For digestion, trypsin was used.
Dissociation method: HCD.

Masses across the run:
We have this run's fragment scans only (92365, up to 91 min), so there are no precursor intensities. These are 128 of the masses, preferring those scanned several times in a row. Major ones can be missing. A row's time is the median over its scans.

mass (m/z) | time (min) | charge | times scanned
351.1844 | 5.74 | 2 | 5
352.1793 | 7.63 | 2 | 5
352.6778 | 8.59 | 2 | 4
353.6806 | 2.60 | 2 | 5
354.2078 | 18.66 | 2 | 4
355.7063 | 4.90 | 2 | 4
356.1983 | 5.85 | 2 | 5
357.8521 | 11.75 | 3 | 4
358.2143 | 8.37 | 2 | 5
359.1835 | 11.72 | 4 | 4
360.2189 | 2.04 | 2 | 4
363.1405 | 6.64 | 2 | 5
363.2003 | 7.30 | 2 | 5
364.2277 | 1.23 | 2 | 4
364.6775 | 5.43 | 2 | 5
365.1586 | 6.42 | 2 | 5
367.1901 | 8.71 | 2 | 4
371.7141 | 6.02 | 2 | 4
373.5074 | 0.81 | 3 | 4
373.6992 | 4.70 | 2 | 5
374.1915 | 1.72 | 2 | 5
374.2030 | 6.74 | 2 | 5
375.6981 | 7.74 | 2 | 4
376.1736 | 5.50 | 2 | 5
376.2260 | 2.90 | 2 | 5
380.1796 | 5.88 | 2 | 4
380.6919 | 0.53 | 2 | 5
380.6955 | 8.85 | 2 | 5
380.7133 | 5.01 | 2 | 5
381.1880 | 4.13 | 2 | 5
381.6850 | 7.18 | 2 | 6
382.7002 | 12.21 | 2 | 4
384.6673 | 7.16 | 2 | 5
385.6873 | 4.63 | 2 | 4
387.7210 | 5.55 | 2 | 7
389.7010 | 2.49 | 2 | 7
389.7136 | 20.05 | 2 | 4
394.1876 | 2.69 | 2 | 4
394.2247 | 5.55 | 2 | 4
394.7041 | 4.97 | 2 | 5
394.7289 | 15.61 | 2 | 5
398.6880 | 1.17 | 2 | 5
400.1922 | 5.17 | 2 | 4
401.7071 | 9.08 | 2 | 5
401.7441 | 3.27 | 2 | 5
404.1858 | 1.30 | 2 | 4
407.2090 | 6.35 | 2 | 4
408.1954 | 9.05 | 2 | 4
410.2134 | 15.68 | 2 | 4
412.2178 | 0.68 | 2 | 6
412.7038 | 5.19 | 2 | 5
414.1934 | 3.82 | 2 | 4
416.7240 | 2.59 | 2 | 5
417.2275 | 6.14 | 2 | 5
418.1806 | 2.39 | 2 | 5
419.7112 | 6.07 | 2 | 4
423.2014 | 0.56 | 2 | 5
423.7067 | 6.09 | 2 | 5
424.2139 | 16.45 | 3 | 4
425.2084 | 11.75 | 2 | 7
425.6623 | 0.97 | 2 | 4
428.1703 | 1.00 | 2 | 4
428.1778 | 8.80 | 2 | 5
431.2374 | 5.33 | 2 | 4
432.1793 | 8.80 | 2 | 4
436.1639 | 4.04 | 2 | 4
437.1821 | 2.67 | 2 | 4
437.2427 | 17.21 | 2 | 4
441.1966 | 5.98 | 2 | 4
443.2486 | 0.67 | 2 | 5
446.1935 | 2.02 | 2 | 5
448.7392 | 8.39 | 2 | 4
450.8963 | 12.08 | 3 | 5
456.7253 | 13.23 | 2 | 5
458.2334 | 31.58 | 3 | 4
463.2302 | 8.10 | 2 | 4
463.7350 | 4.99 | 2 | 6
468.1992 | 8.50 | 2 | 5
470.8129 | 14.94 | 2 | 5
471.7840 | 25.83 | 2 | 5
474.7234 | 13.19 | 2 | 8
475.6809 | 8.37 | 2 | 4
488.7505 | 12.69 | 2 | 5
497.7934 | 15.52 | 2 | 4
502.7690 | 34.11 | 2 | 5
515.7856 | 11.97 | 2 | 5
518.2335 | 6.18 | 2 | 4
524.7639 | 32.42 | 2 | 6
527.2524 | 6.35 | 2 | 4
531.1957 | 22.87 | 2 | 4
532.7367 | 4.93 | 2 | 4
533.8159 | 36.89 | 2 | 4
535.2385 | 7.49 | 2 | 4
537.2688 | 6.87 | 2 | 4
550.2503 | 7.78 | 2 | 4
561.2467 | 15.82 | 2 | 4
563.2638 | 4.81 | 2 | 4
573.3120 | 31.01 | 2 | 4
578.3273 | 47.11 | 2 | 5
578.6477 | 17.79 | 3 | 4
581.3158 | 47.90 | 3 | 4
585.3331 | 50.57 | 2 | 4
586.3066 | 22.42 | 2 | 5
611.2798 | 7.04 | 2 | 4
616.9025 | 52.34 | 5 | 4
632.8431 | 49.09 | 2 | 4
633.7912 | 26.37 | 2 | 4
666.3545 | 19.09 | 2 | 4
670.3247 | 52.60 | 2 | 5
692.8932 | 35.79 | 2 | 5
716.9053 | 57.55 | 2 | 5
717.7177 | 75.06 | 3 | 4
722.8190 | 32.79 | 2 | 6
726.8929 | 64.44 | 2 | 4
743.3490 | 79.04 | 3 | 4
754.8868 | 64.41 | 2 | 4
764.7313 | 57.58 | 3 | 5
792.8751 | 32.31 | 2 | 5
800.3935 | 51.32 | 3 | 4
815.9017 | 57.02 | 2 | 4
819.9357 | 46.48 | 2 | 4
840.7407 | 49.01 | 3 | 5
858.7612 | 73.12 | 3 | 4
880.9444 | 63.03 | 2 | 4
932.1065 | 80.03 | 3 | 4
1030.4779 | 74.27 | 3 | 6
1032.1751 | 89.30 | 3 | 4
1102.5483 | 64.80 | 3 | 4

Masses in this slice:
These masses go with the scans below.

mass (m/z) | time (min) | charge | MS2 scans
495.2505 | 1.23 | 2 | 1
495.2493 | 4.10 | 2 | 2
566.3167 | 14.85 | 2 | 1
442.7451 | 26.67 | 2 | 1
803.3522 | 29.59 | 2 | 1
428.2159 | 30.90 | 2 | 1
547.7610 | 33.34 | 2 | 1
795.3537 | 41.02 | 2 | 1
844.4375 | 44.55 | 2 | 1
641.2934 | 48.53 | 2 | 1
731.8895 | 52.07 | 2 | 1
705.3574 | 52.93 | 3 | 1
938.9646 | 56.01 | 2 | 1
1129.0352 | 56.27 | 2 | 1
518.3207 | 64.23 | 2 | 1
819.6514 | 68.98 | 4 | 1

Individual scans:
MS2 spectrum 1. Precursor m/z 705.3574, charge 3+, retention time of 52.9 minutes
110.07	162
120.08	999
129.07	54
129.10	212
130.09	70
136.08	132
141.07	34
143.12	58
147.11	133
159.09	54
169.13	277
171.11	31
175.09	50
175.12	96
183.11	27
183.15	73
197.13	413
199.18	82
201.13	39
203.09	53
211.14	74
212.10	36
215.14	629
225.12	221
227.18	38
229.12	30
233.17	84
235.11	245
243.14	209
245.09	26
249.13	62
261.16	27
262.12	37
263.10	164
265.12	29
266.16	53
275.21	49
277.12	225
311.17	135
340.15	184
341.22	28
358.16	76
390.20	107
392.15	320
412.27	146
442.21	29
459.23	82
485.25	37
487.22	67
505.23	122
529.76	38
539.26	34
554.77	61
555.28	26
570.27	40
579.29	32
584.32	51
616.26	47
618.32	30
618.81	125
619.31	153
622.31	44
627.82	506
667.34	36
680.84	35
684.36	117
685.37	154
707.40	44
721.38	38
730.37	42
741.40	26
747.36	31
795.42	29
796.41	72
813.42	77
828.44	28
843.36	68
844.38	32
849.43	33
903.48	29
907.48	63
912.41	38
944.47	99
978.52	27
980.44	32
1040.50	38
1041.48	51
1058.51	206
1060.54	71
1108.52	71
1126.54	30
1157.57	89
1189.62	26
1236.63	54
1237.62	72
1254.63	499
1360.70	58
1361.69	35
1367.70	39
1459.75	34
Ion assignments: 110.07: H immonium | 120.08: F immonium | 129.10: y1-H2O | 130.09: y1-NH3 | 147.11: y1 | 169.13: internal PV-CO | 183.15: internal LP-CO | 197.13: internal PV | 199.18: internal LL-CO | 201.13: internal LD-CO | 211.14: internal LP | 215.14: a2 | 225.12: b2-H2O | 227.18: internal LL | 229.12: internal LD | 235.11: internal DF-CO | 243.14: b2 | 249.13: internal FE-CO | 263.10: internal DF | 266.16: internal HK | 275.21: y2 | 277.12: internal FE | 311.17: internal PVN | 340.15: b3-H2O | 358.16: b3 | 390.20: internal FEL | 392.15: internal DFE | 412.27: y3 | 442.21: internal PVNM | 487.22: b4-H2O | 505.23: b4 | 529.76: y9^2 | 570.27: internal PVNMQ | 579.29: y10^2 | 584.32: y5 | 616.26: b5-H2O | 618.81: y11-H2O^2 | 619.31: y11-NH3^2 | 627.82: y11^2 | 684.36: y12^2 | 685.37: y6 | 747.36: b6 | 795.42: y7-H2O | 813.42: y7 | 944.47: y8 | 1040.50: y9-H2O | 1041.48: y9-NH3 | 1058.51: y9 | 1157.57: y10 | 1254.63: y11 | 1367.70: y12
Ranked matches:
#1 ELDFELLPVNMQTGDHKK (99%)

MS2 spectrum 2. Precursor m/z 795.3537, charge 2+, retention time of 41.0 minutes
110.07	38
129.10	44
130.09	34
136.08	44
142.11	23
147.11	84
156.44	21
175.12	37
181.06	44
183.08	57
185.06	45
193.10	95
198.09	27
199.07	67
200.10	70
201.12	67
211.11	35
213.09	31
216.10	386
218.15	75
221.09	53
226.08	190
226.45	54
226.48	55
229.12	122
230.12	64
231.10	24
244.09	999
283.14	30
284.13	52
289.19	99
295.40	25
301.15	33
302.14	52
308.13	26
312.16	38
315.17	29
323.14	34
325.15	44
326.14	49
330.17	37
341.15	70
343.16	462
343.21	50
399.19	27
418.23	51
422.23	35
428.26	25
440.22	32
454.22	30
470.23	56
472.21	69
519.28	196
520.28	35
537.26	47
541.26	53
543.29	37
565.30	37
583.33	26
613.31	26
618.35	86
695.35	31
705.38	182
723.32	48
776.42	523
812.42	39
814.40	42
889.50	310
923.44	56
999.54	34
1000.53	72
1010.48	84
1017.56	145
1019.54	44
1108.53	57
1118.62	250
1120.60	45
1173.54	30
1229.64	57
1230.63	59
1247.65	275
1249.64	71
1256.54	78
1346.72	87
Ion assignments: 129.10: y1-H2O | 130.09: y1-NH3 | 136.08: Y immonium | 147.11: y1 | 193.10: a2 | 221.09: b2 | 422.23: y4 | 537.26: y5 | 723.32: y7 | 923.44: y9 | 1256.54: y12
Ranked matches:
#1 GYIDMSTVDADTSSK (90%)
Likely co-fragmented peptide: NEVETQIASVTEAAK [z=2] - 218.15: y2 | 244.09: b2 | 289.19: y3 | 343.16: b3 | 418.23: y4 | 519.28: y5 | 705.38: y7 | 776.42: y8 | 814.40: b7 | 889.50: y9 | 1017.56: y10 | 1118.62: y11 | 1247.65: y12 | 1346.72: y13

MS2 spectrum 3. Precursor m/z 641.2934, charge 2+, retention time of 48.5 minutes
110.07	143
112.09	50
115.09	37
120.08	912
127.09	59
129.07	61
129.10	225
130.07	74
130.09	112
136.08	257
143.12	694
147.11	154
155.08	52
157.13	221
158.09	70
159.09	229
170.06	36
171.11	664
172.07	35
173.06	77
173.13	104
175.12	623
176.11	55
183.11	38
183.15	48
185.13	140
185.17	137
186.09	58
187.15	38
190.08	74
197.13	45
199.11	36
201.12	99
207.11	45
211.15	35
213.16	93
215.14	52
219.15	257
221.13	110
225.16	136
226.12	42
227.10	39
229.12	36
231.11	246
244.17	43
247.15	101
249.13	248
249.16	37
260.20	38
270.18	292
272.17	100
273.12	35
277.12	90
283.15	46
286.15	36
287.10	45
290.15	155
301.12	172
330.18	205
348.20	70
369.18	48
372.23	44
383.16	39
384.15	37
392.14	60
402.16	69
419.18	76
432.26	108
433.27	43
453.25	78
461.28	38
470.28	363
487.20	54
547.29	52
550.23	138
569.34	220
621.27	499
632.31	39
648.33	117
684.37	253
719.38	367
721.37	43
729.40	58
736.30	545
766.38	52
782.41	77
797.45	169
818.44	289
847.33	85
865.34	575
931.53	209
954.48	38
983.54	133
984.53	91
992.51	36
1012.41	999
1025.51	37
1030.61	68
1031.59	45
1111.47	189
Ion assignments: 112.09: R-NH3 immonium | 120.08: F immonium | 143.12: a2 | 158.09: y1-NH3 | 171.11: b2 | 175.12: y1 | 185.17: internal LV-CO | 213.16: internal LV | 219.15: internal VF-CO | 247.15: internal VF | 249.13: internal FE-CO | 270.18: b3 | 273.12: y2-NH3 | 277.12: internal FE | 290.15: y2 | 392.14: internal FED | 550.23: y4 | 621.27: y5 | 736.30: y6 | 847.33: y7-H2O | 865.34: y7 | 1012.41: y8 | 1111.47: y9
Ranked matches:
#1 GLVFEDAMEDR (99%)

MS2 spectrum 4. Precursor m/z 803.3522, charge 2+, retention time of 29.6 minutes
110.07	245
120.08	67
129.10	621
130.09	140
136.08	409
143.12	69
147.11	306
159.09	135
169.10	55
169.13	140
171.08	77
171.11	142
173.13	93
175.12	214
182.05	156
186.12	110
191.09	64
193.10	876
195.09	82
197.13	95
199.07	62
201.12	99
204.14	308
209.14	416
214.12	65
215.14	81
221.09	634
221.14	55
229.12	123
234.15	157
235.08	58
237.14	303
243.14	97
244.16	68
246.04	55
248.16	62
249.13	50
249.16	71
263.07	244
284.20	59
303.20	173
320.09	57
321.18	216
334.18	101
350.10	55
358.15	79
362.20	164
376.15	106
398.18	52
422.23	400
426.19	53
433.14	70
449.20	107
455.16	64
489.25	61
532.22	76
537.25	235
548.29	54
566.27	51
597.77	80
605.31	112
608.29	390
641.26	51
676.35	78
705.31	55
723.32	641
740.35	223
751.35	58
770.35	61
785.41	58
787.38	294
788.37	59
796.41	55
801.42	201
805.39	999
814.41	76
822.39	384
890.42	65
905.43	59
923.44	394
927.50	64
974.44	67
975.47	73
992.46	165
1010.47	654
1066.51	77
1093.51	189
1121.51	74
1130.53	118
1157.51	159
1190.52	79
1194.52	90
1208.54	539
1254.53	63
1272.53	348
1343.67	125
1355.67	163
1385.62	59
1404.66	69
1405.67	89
Compared with scan 2, this peptide measures about 16.00 Da heavier. Recurring here: scan 2's b2, y1, y4, y5, y7 and y9. Moved by the same mass: scan 2's y12 to 1272.53.
Ion assignments: 129.10: y1-H2O | 130.09: y1-NH3 | 136.08: Y immonium | 147.11: y1 | 173.13: internal TV-CO | 193.10: a2 | 201.12: internal TV | 221.09: b2 | 229.12: internal ID | 234.15: y2 | 235.08: internal M(+15.99)S | 263.07: internal DM(+15.99) | 321.18: y3 | 334.18: b3 | 350.10: internal DM(+15.99)S | 376.15: internal IDM(+15.99) | 422.23: y4 | 449.20: b4 | 537.25: y5 | 608.29: y6 | 705.31: y7-H2O | 723.32: y7 | 822.39: y8 | 905.43: y9-H2O | 923.44: y9 | 992.46: y10-H2O | 1010.47: y10 | 1093.51: y11-CH4SO | 1157.51: y11 | 1208.54: y12-CH4SO | 1254.53: y12-H2O | 1272.53: y12 | 1385.62: y13
Ranked matches:
#1 GYIDM(+15.99)STVDADTSSK (99%)

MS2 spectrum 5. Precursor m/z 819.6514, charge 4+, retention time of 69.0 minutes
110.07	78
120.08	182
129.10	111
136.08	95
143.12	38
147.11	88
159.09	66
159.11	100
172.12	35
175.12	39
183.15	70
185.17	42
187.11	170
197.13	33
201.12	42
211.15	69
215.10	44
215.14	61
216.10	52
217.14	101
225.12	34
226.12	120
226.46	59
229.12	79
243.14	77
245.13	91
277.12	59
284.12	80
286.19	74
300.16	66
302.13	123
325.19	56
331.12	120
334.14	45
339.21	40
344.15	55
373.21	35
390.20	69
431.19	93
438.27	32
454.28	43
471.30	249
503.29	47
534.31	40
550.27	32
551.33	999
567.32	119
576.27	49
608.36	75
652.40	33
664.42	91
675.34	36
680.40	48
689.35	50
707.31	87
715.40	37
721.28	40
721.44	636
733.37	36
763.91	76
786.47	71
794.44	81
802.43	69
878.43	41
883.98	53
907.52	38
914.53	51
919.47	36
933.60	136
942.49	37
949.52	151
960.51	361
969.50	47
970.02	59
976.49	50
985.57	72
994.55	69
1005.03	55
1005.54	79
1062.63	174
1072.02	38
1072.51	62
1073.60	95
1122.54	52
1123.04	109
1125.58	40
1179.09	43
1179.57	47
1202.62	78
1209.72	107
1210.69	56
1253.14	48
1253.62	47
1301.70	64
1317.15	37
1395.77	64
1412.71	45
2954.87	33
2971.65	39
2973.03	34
Ion assignments: 110.07: H immonium | 120.08: F immonium | 129.10: y1-H2O | 147.11: y1 | 159.09: W immonium | 159.11: a2 | 187.11: b2 | 284.12: b3-H2O | 302.13: b3 | 325.19: internal PNL | 344.15: internal DVE | 390.20: internal LEF | 471.30: y4 | 608.36: y5 | 794.44: y6 | 878.43: y15^2 | 907.52: y7 | 942.49: y16^2 | 994.55: y8 | 1072.02: y19^2 | 1072.51: y19^2 iso1 | 1122.54: y20^2 | 1123.04: y20^2 iso1 | 1125.58: y9 | 1179.09: y21^2 | 1317.15: y23^2 | 1412.71: y12
Ranked matches:
#1 VSDVELEFLTGSDKIDDESAMSLWHPNLK (99%)

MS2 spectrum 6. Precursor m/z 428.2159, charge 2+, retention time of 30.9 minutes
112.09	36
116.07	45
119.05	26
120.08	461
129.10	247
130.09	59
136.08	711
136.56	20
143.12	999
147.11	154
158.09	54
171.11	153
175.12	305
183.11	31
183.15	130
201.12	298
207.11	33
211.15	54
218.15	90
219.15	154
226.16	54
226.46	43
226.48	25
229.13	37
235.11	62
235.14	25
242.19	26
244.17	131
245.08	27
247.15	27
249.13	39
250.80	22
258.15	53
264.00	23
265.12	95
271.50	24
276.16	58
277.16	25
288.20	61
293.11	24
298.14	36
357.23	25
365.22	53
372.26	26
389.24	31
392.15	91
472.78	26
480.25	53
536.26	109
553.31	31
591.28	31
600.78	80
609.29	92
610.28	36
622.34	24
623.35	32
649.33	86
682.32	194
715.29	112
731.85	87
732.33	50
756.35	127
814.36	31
Ion assignments: 120.08: F immonium | 129.10: y1-H2O | 130.09: y1-NH3 | 147.11: y1 | 201.12: y2-NH3 | 218.15: y2 | 219.15: a2 | 247.15: b2 | 365.22: y3 | 392.15: internal FED | 480.25: y4 | 591.28: y5-H2O | 609.29: y5 | 756.35: y6
Ranked matches:
#1 VFEDFAK (99%)

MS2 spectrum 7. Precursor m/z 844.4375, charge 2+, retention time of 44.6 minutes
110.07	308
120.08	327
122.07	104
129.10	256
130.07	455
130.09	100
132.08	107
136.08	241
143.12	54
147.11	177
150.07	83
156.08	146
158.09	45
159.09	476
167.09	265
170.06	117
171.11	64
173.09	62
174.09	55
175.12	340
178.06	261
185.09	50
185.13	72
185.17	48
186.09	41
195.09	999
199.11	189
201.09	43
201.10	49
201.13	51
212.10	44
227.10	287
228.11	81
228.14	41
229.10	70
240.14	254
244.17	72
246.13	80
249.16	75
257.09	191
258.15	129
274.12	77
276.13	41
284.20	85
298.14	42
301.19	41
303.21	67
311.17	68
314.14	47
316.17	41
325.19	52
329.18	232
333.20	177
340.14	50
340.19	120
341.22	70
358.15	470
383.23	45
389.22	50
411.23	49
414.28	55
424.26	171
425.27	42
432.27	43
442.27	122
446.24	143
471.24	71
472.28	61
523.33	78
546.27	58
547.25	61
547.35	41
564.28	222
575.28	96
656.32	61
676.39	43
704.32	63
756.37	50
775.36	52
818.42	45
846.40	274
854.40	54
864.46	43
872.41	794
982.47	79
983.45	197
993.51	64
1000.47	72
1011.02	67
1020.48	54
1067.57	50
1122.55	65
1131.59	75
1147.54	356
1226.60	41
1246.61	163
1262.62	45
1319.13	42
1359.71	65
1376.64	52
Ion assignments: 120.08: F immonium | 129.10: y1-H2O | 130.09: y1-NH3 | 147.11: y1 | 186.09: internal GGA | 201.13: y2-NH3 | 229.10: internal GGGG | 240.14: b3-H2O | 258.15: b3 | 284.20: internal VAL | 298.14: internal PAE | 301.19: a4 | 311.17: b4-H2O | 329.18: b4 | 389.22: y5 | 414.28: a5 | 424.26: b5-H2O | 442.27: b5 | 446.24: y6 | 523.33: b6-H2O | 575.28: y7 | 704.32: y8 | 775.36: y9 | 854.40: y10-H2O | 872.41: y10 | 982.47: y11-H2O | 983.45: y11-NH3 | 1000.47: y11 | 1147.54: y12 | 1246.61: y13 | 1359.71: y14
Ranked matches:
#1 GTVALVFQPAEEGGGGAK (99%)

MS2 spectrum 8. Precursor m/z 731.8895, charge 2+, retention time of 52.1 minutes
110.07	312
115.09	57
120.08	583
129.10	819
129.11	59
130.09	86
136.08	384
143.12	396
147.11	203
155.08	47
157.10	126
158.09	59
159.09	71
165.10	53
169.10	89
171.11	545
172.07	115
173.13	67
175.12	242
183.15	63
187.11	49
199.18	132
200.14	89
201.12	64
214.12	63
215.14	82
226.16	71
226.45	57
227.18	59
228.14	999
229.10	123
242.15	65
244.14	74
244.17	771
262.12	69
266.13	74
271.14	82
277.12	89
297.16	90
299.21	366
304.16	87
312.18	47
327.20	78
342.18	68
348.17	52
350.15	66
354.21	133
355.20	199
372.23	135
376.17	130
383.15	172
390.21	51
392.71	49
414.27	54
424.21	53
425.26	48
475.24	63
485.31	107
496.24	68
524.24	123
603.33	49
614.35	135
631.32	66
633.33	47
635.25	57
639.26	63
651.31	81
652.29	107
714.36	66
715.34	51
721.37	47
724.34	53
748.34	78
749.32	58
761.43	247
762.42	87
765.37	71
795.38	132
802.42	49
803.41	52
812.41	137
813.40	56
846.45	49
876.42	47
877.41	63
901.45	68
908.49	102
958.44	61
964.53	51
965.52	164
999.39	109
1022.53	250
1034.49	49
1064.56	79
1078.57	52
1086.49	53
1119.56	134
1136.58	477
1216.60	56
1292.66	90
Ion assignments: 120.08: F immonium | 129.10: y1-H2O | 130.09: y1-NH3 | 143.12: a2 | 147.11: y1 | 157.10: internal GV | 171.11: b2 | 172.07: internal NG | 200.14: a3 | 214.12: internal VN | 226.16: y2-H2O | 228.14: b3 | 229.10: internal NGG | 242.15: internal LQ | 244.17: y2 | 262.12: internal GGF | 271.14: internal GVN | 277.12: internal FE | 299.21: a4 | 327.20: b4 | 342.18: internal AGVN | 354.21: y3-H2O | 355.20: y3-NH3 | 372.23: y3 | 485.31: y4 | 614.35: y5 | 908.49: y7 | 965.52: y8 | 1022.53: y9 | 1119.56: y10-NH3 | 1136.58: y10 | 1292.66: y12
Ranked matches:
#1 VAGVNGGFFELQPK (99%)

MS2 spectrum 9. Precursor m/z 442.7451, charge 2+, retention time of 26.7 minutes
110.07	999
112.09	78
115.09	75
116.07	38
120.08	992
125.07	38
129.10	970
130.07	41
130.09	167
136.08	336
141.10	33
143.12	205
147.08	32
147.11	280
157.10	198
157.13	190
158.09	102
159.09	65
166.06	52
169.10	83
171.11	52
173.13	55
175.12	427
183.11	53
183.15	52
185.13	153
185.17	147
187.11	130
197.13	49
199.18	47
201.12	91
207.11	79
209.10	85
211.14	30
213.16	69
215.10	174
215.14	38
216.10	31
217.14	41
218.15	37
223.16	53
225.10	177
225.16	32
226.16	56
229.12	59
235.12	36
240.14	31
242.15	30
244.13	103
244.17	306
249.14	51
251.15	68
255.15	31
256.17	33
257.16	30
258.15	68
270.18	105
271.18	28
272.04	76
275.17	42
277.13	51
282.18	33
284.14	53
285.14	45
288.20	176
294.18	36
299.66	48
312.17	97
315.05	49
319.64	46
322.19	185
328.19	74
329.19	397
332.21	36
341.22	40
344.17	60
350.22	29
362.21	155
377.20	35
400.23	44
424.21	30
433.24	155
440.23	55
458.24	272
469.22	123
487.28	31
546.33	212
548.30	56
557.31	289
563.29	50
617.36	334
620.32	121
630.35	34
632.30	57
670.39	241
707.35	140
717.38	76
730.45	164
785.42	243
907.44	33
Ion assignments: 112.09: R-NH3 immonium | 158.09: y1-NH3 | 175.12: y1 | 187.11: a2 | 215.10: b2 | 312.17: y3-NH3 | 328.19: b3 | 329.19: y3 | 440.23: y4-H2O | 458.24: y4 | 557.31: y5 | 670.39: y6 | 785.42: y7
Ranked matches:
#1 VDLVEPGR (99%)

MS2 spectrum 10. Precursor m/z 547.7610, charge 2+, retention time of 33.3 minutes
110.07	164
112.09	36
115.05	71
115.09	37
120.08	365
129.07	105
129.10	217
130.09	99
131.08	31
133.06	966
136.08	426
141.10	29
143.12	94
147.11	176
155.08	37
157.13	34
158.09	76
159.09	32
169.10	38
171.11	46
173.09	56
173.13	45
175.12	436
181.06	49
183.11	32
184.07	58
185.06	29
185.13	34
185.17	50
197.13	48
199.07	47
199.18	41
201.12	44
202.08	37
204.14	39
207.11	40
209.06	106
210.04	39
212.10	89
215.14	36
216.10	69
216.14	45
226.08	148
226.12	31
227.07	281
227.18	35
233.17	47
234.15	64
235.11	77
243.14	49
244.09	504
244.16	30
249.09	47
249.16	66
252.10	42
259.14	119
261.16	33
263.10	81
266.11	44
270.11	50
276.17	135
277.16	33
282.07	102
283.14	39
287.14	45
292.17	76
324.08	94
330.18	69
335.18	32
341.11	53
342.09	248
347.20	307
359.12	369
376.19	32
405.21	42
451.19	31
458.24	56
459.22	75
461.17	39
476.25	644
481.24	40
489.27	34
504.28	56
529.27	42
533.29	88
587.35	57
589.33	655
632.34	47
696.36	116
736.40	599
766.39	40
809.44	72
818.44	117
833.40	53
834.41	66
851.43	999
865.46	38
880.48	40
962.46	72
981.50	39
Ion assignments: 112.09: R-NH3 immonium | 120.08: F immonium | 155.08: internal AT-H2O | 158.09: y1-NH3 | 173.09: internal AT | 175.12: y1 | 215.14: internal IE-CO | 216.10: a2 | 226.08: b2-H2O | 227.07: b2-NH3 | 233.17: internal FI-CO | 235.11: internal DF-CO | 243.14: internal IE | 244.09: b2 | 259.14: y2-NH3 | 261.16: internal FI | 263.10: internal DF | 276.17: y2 | 330.18: y3-NH3 | 341.11: b3-H2O | 342.09: b3-NH3 | 347.20: y3 | 359.12: b3 | 376.19: internal DFI | 458.24: y4-H2O | 459.22: y4-NH3 | 476.25: y4 | 481.24: y8-H2O^2 | 589.33: y5 | 736.40: y6 | 834.41: y7-NH3 | 851.43: y7 | 962.46: y8-NH3
Ranked matches:
#1 DQDFIEATR (99%)
Likely co-fragmented peptide: NPALYGELSK [z=2] - 147.11: y1 | 212.10: b2 | 283.14: b3 | 533.29: y5 | 696.36: y6 | 809.44: y7 | 880.48: y8

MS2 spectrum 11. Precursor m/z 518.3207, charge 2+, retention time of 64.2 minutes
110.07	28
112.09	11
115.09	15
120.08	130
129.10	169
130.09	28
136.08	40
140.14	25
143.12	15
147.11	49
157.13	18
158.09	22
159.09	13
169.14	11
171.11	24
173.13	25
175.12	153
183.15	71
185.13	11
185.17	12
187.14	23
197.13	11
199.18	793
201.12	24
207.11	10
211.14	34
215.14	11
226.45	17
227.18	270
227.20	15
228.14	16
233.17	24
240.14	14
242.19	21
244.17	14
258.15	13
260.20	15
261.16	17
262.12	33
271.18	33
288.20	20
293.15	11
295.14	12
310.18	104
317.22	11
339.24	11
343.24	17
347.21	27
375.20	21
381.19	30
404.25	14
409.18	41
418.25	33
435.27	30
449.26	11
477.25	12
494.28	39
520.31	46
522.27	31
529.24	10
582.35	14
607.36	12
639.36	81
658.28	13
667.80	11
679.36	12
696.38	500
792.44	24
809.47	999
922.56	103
Ion assignments: 112.09: R-NH3 immonium | 120.08: F immonium | 143.12: internal LG-CO | 158.09: y1-NH3 | 171.11: internal LG | 175.12: y1 | 199.18: a2 | 227.18: b2 | 228.14: internal LGG | 233.17: internal FI-CO | 261.16: internal FI | 262.12: internal GGF | 271.18: y2-NH3 | 288.20: y2 | 295.14: internal FF | 375.20: internal LGGF | 418.25: y3-NH3 | 435.27: y3 | 582.35: y4 | 639.36: y5 | 679.36: y6-NH3 | 696.38: y6 | 792.44: y7-NH3 | 809.47: y7 | 922.56: y8
Ranked matches:
#1 IILGGFFIR (99%)

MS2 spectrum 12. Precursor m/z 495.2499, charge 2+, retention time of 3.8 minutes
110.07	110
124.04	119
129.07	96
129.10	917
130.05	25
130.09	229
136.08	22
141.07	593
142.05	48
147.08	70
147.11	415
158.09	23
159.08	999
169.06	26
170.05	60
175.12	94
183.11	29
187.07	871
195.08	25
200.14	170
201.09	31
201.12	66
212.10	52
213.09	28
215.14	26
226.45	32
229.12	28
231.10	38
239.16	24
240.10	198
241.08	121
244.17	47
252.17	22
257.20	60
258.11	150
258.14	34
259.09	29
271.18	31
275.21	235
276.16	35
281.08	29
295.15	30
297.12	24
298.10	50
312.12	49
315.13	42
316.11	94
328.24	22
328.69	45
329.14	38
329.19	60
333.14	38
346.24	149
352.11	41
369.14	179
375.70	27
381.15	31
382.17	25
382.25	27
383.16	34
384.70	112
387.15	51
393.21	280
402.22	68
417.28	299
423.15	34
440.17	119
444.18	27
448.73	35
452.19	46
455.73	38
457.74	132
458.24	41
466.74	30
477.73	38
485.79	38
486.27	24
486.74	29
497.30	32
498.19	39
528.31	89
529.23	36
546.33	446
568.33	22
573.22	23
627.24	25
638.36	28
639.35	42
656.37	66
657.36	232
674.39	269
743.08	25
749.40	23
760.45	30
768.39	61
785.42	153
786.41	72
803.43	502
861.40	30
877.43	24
Ion assignments: 129.10: y1-H2O | 130.09: y1-NH3 | 147.11: y1 | 159.08: a2 | 169.06: b2-H2O | 187.07: b2 | 200.14: internal AK | 201.09: internal EA | 231.10: internal EE-CO | 240.10: internal EQ-H2O | 241.08: internal EE-H2O | 257.20: y2-H2O | 258.11: internal EQ | 259.09: internal EE | 271.18: internal AAK | 275.21: y2 | 298.10: b3-H2O | 316.11: b3 | 328.24: y3-H2O | 328.69: y6-H2O^2 | 329.19: y6-NH3^2 | 346.24: y3 | 369.14: internal EEQ-H2O | 387.15: internal EEQ | 393.21: y7-H2O^2 | 402.22: y7^2 | 417.28: y4 | 444.18: b4 | 457.74: y8-H2O^2 | 466.74: y8^2 | 528.31: y5-H2O | 546.33: y5 | 573.22: b5 | 656.37: y6-H2O | 657.36: y6-NH3 | 674.39: y6 | 785.42: y7-H2O | 803.43: y7
Ranked matches:
#1 GEEQEAAKK (99%)

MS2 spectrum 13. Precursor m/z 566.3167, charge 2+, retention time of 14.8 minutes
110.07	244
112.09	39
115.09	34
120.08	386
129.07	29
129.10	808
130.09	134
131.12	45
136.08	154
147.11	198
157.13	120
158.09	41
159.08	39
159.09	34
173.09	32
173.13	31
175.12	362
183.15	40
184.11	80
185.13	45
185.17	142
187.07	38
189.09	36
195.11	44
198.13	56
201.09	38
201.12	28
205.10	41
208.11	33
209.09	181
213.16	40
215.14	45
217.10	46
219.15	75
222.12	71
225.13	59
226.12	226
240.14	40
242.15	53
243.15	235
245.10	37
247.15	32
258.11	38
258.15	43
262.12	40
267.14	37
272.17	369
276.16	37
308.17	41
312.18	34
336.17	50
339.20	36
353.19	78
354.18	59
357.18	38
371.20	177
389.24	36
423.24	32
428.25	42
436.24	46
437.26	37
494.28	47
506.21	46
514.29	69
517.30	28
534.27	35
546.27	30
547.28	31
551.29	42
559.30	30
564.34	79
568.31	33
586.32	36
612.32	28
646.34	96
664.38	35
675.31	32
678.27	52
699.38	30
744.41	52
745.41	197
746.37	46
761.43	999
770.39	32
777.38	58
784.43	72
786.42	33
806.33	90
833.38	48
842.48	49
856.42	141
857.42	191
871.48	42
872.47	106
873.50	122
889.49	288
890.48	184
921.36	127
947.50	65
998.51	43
Ion assignments: 112.09: R-NH3 immonium | 120.08: F immonium | 158.09: y1-NH3 | 175.12: y1 | 225.13: b2-H2O | 226.12: b2-NH3 | 243.15: b2 | 267.14: y4-H2O^2 | 339.20: internal QPL | 353.19: b3-H2O | 354.18: b3-NH3 | 371.20: b3 | 423.24: y3 | 436.24: y7-H2O^2 | 534.27: y4-NH3 | 551.29: y4 | 664.38: y5 | 744.41: y6-NH3 | 761.43: y6 | 871.48: y7-H2O | 872.47: y7-NH3 | 889.49: y7
Ranked matches:
#1 NKQPLQTFR (99%)

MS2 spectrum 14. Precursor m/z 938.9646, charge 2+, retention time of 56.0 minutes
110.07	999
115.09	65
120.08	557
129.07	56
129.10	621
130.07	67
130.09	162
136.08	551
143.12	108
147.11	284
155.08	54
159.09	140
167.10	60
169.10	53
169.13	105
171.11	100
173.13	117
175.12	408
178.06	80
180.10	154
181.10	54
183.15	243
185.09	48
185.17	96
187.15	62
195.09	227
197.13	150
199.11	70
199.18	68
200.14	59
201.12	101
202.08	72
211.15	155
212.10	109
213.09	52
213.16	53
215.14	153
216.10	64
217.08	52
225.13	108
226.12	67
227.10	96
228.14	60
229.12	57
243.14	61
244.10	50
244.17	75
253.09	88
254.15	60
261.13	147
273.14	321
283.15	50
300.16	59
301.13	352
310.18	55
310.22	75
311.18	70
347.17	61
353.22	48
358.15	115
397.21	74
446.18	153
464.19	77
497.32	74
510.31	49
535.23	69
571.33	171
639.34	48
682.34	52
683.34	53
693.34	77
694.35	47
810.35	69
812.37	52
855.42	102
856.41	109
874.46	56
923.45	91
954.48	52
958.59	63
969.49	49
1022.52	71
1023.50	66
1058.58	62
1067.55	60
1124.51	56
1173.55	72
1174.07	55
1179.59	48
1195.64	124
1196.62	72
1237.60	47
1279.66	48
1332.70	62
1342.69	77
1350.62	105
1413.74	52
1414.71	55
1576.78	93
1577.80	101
Ion assignments: 110.07: H immonium | 120.08: F immonium | 129.10: y1-H2O | 130.09: y1-NH3 | 136.08: Y immonium | 147.11: y1 | 273.14: a2 | 301.13: b2 | 310.18: y2 | 347.17: internal AFGA | 397.21: y3 | 446.18: b3-H2O | 464.19: b3 | 535.23: b4 | 639.34: y5 | 810.35: b7 | 855.42: y7 | 923.45: b8 | 954.48: y8 | 1022.52: b9 | 1067.55: y9 | 1195.64: y11 | 1342.69: y12 | 1413.74: y13 | 1576.78: y14 | 1577.80: y14 iso1
Ranked matches:
#1 HYYAFGALVSEELSYK (90%)

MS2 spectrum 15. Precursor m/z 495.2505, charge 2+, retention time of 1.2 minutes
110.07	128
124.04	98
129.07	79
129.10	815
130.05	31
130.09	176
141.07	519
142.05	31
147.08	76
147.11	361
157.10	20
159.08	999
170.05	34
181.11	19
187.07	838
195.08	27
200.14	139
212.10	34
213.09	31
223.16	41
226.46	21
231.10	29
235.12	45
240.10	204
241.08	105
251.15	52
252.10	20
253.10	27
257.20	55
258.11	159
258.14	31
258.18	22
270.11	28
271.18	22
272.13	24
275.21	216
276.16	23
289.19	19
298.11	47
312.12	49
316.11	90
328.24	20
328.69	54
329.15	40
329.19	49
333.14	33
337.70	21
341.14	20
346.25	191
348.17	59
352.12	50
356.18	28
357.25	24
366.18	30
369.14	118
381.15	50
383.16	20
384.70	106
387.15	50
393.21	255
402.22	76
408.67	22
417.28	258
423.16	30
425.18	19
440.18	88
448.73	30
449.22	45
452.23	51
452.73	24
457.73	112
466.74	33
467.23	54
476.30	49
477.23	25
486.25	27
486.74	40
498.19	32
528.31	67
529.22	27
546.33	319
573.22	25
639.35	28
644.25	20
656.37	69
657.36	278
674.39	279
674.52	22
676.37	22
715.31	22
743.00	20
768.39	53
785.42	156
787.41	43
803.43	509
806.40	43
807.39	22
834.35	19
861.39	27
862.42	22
The same precursor as scan 12, but 3 min earlier. Recurring here: scan 12's y2, y3, y4, y5, y6, y7, y7^2 and y8^2.
Ion assignments: 129.10: y1-H2O | 130.09: y1-NH3 | 147.11: y1 | 159.08: a2 | 187.07: b2 | 200.14: internal AK | 240.10: internal EQ-H2O | 257.20: y2-H2O | 258.11: internal EQ | 258.18: y2-NH3 | 271.18: internal AAK | 272.13: internal EAA | 275.21: y2 | 298.11: b3-H2O | 316.11: b3 | 328.24: y3-H2O | 328.69: y6-H2O^2 | 329.15: internal QEA | 329.19: y6-NH3^2 | 337.70: y6^2 | 346.25: y3 | 369.14: internal EEQ-H2O | 387.15: internal EEQ | 393.21: y7-H2O^2 | 402.22: y7^2 | 417.28: y4 | 457.73: y8-H2O^2 | 466.74: y8^2 | 486.25: precursor-H2O^2 | 486.74: precursor-NH3^2 | 528.31: y5-H2O | 546.33: y5 | 573.22: b5 | 644.25: b6 | 656.37: y6-H2O | 657.36: y6-NH3 | 674.39: y6 | 785.42: y7-H2O | 803.43: y7
Ranked matches:
#1 GEEQEAAKK (99%)

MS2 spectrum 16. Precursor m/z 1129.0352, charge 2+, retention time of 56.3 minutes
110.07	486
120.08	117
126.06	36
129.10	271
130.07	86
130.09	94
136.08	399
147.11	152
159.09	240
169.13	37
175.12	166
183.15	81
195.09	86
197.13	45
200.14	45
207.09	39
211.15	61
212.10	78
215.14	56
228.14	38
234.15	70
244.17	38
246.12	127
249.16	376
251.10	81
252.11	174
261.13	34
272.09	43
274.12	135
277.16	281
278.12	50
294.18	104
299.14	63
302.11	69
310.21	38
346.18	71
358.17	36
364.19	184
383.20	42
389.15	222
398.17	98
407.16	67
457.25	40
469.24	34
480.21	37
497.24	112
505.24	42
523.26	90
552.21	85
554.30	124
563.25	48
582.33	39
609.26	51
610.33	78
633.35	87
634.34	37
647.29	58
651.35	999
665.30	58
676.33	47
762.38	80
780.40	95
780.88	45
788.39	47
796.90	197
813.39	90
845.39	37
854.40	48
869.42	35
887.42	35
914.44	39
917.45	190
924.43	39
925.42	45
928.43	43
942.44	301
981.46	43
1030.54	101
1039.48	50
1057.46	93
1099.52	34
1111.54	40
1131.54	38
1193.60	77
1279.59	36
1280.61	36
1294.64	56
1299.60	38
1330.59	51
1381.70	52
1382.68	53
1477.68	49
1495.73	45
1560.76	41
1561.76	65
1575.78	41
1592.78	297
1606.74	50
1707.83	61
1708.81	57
Ion assignments: 110.07: H immonium | 120.08: F immonium | 129.10: y1-H2O | 130.09: y1-NH3 | 136.08: Y immonium | 147.11: y1 | 159.09: W immonium | 212.10: internal PN | 246.12: internal SW-CO | 249.16: a2 | 251.10: internal YS | 261.13: internal PY | 274.12: internal SW | 277.16: b2 | 294.18: y2 | 299.14: internal PNS | 302.11: internal WD | 346.18: b3-H2O | 364.19: b3 | 389.15: internal SWD | 457.25: y3 | 552.21: internal YSWD | 554.30: y4 | 563.25: internal PNSTY | 634.34: y5-NH3 | 647.29: b5-H2O | 651.35: y5 | 665.30: b5 | 676.33: internal PNSTYI | 762.38: y6-H2O | 780.40: y6 | 788.39: y13-NH3^2 | 796.90: y13^2 | 845.39: y14-H2O^2 | 854.40: y14^2 | 917.45: y7 | 1030.54: y8 | 1193.60: y9 | 1294.64: y10 | 1381.70: y11 | 1477.68: b12 | 1495.73: y12 | 1592.78: y13 | 1606.74: b13 | 1707.83: y14
Ranked matches:
#1 LYSWDPNSTYIHEPPYFK (99%)

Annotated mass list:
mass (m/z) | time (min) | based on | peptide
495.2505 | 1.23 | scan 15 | GEEQEAAKK
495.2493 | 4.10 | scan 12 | GEEQEAAKK
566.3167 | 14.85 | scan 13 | NKQPLQTFR
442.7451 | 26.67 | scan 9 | VDLVEPGR
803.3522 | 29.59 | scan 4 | GYIDM(+15.99)STVDADTSSK
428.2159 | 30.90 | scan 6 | VFEDFAK
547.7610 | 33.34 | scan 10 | DQDFIEATR
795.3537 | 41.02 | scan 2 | GYIDMSTVDADTSSK
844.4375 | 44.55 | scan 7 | GTVALVFQPAEEGGGGAK
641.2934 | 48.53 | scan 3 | GLVFEDAMEDR
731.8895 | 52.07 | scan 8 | VAGVNGGFFELQPK
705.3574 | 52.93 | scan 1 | ELDFELLPVNMQTGDHKK
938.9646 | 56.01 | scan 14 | HYYAFGALVSEELSYK
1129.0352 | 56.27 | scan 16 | LYSWDPNSTYIHEPPYFK
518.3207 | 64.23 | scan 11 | IILGGFFIR
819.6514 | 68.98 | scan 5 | VSDVELEFLTGSDKIDDESAMSLWHPNLK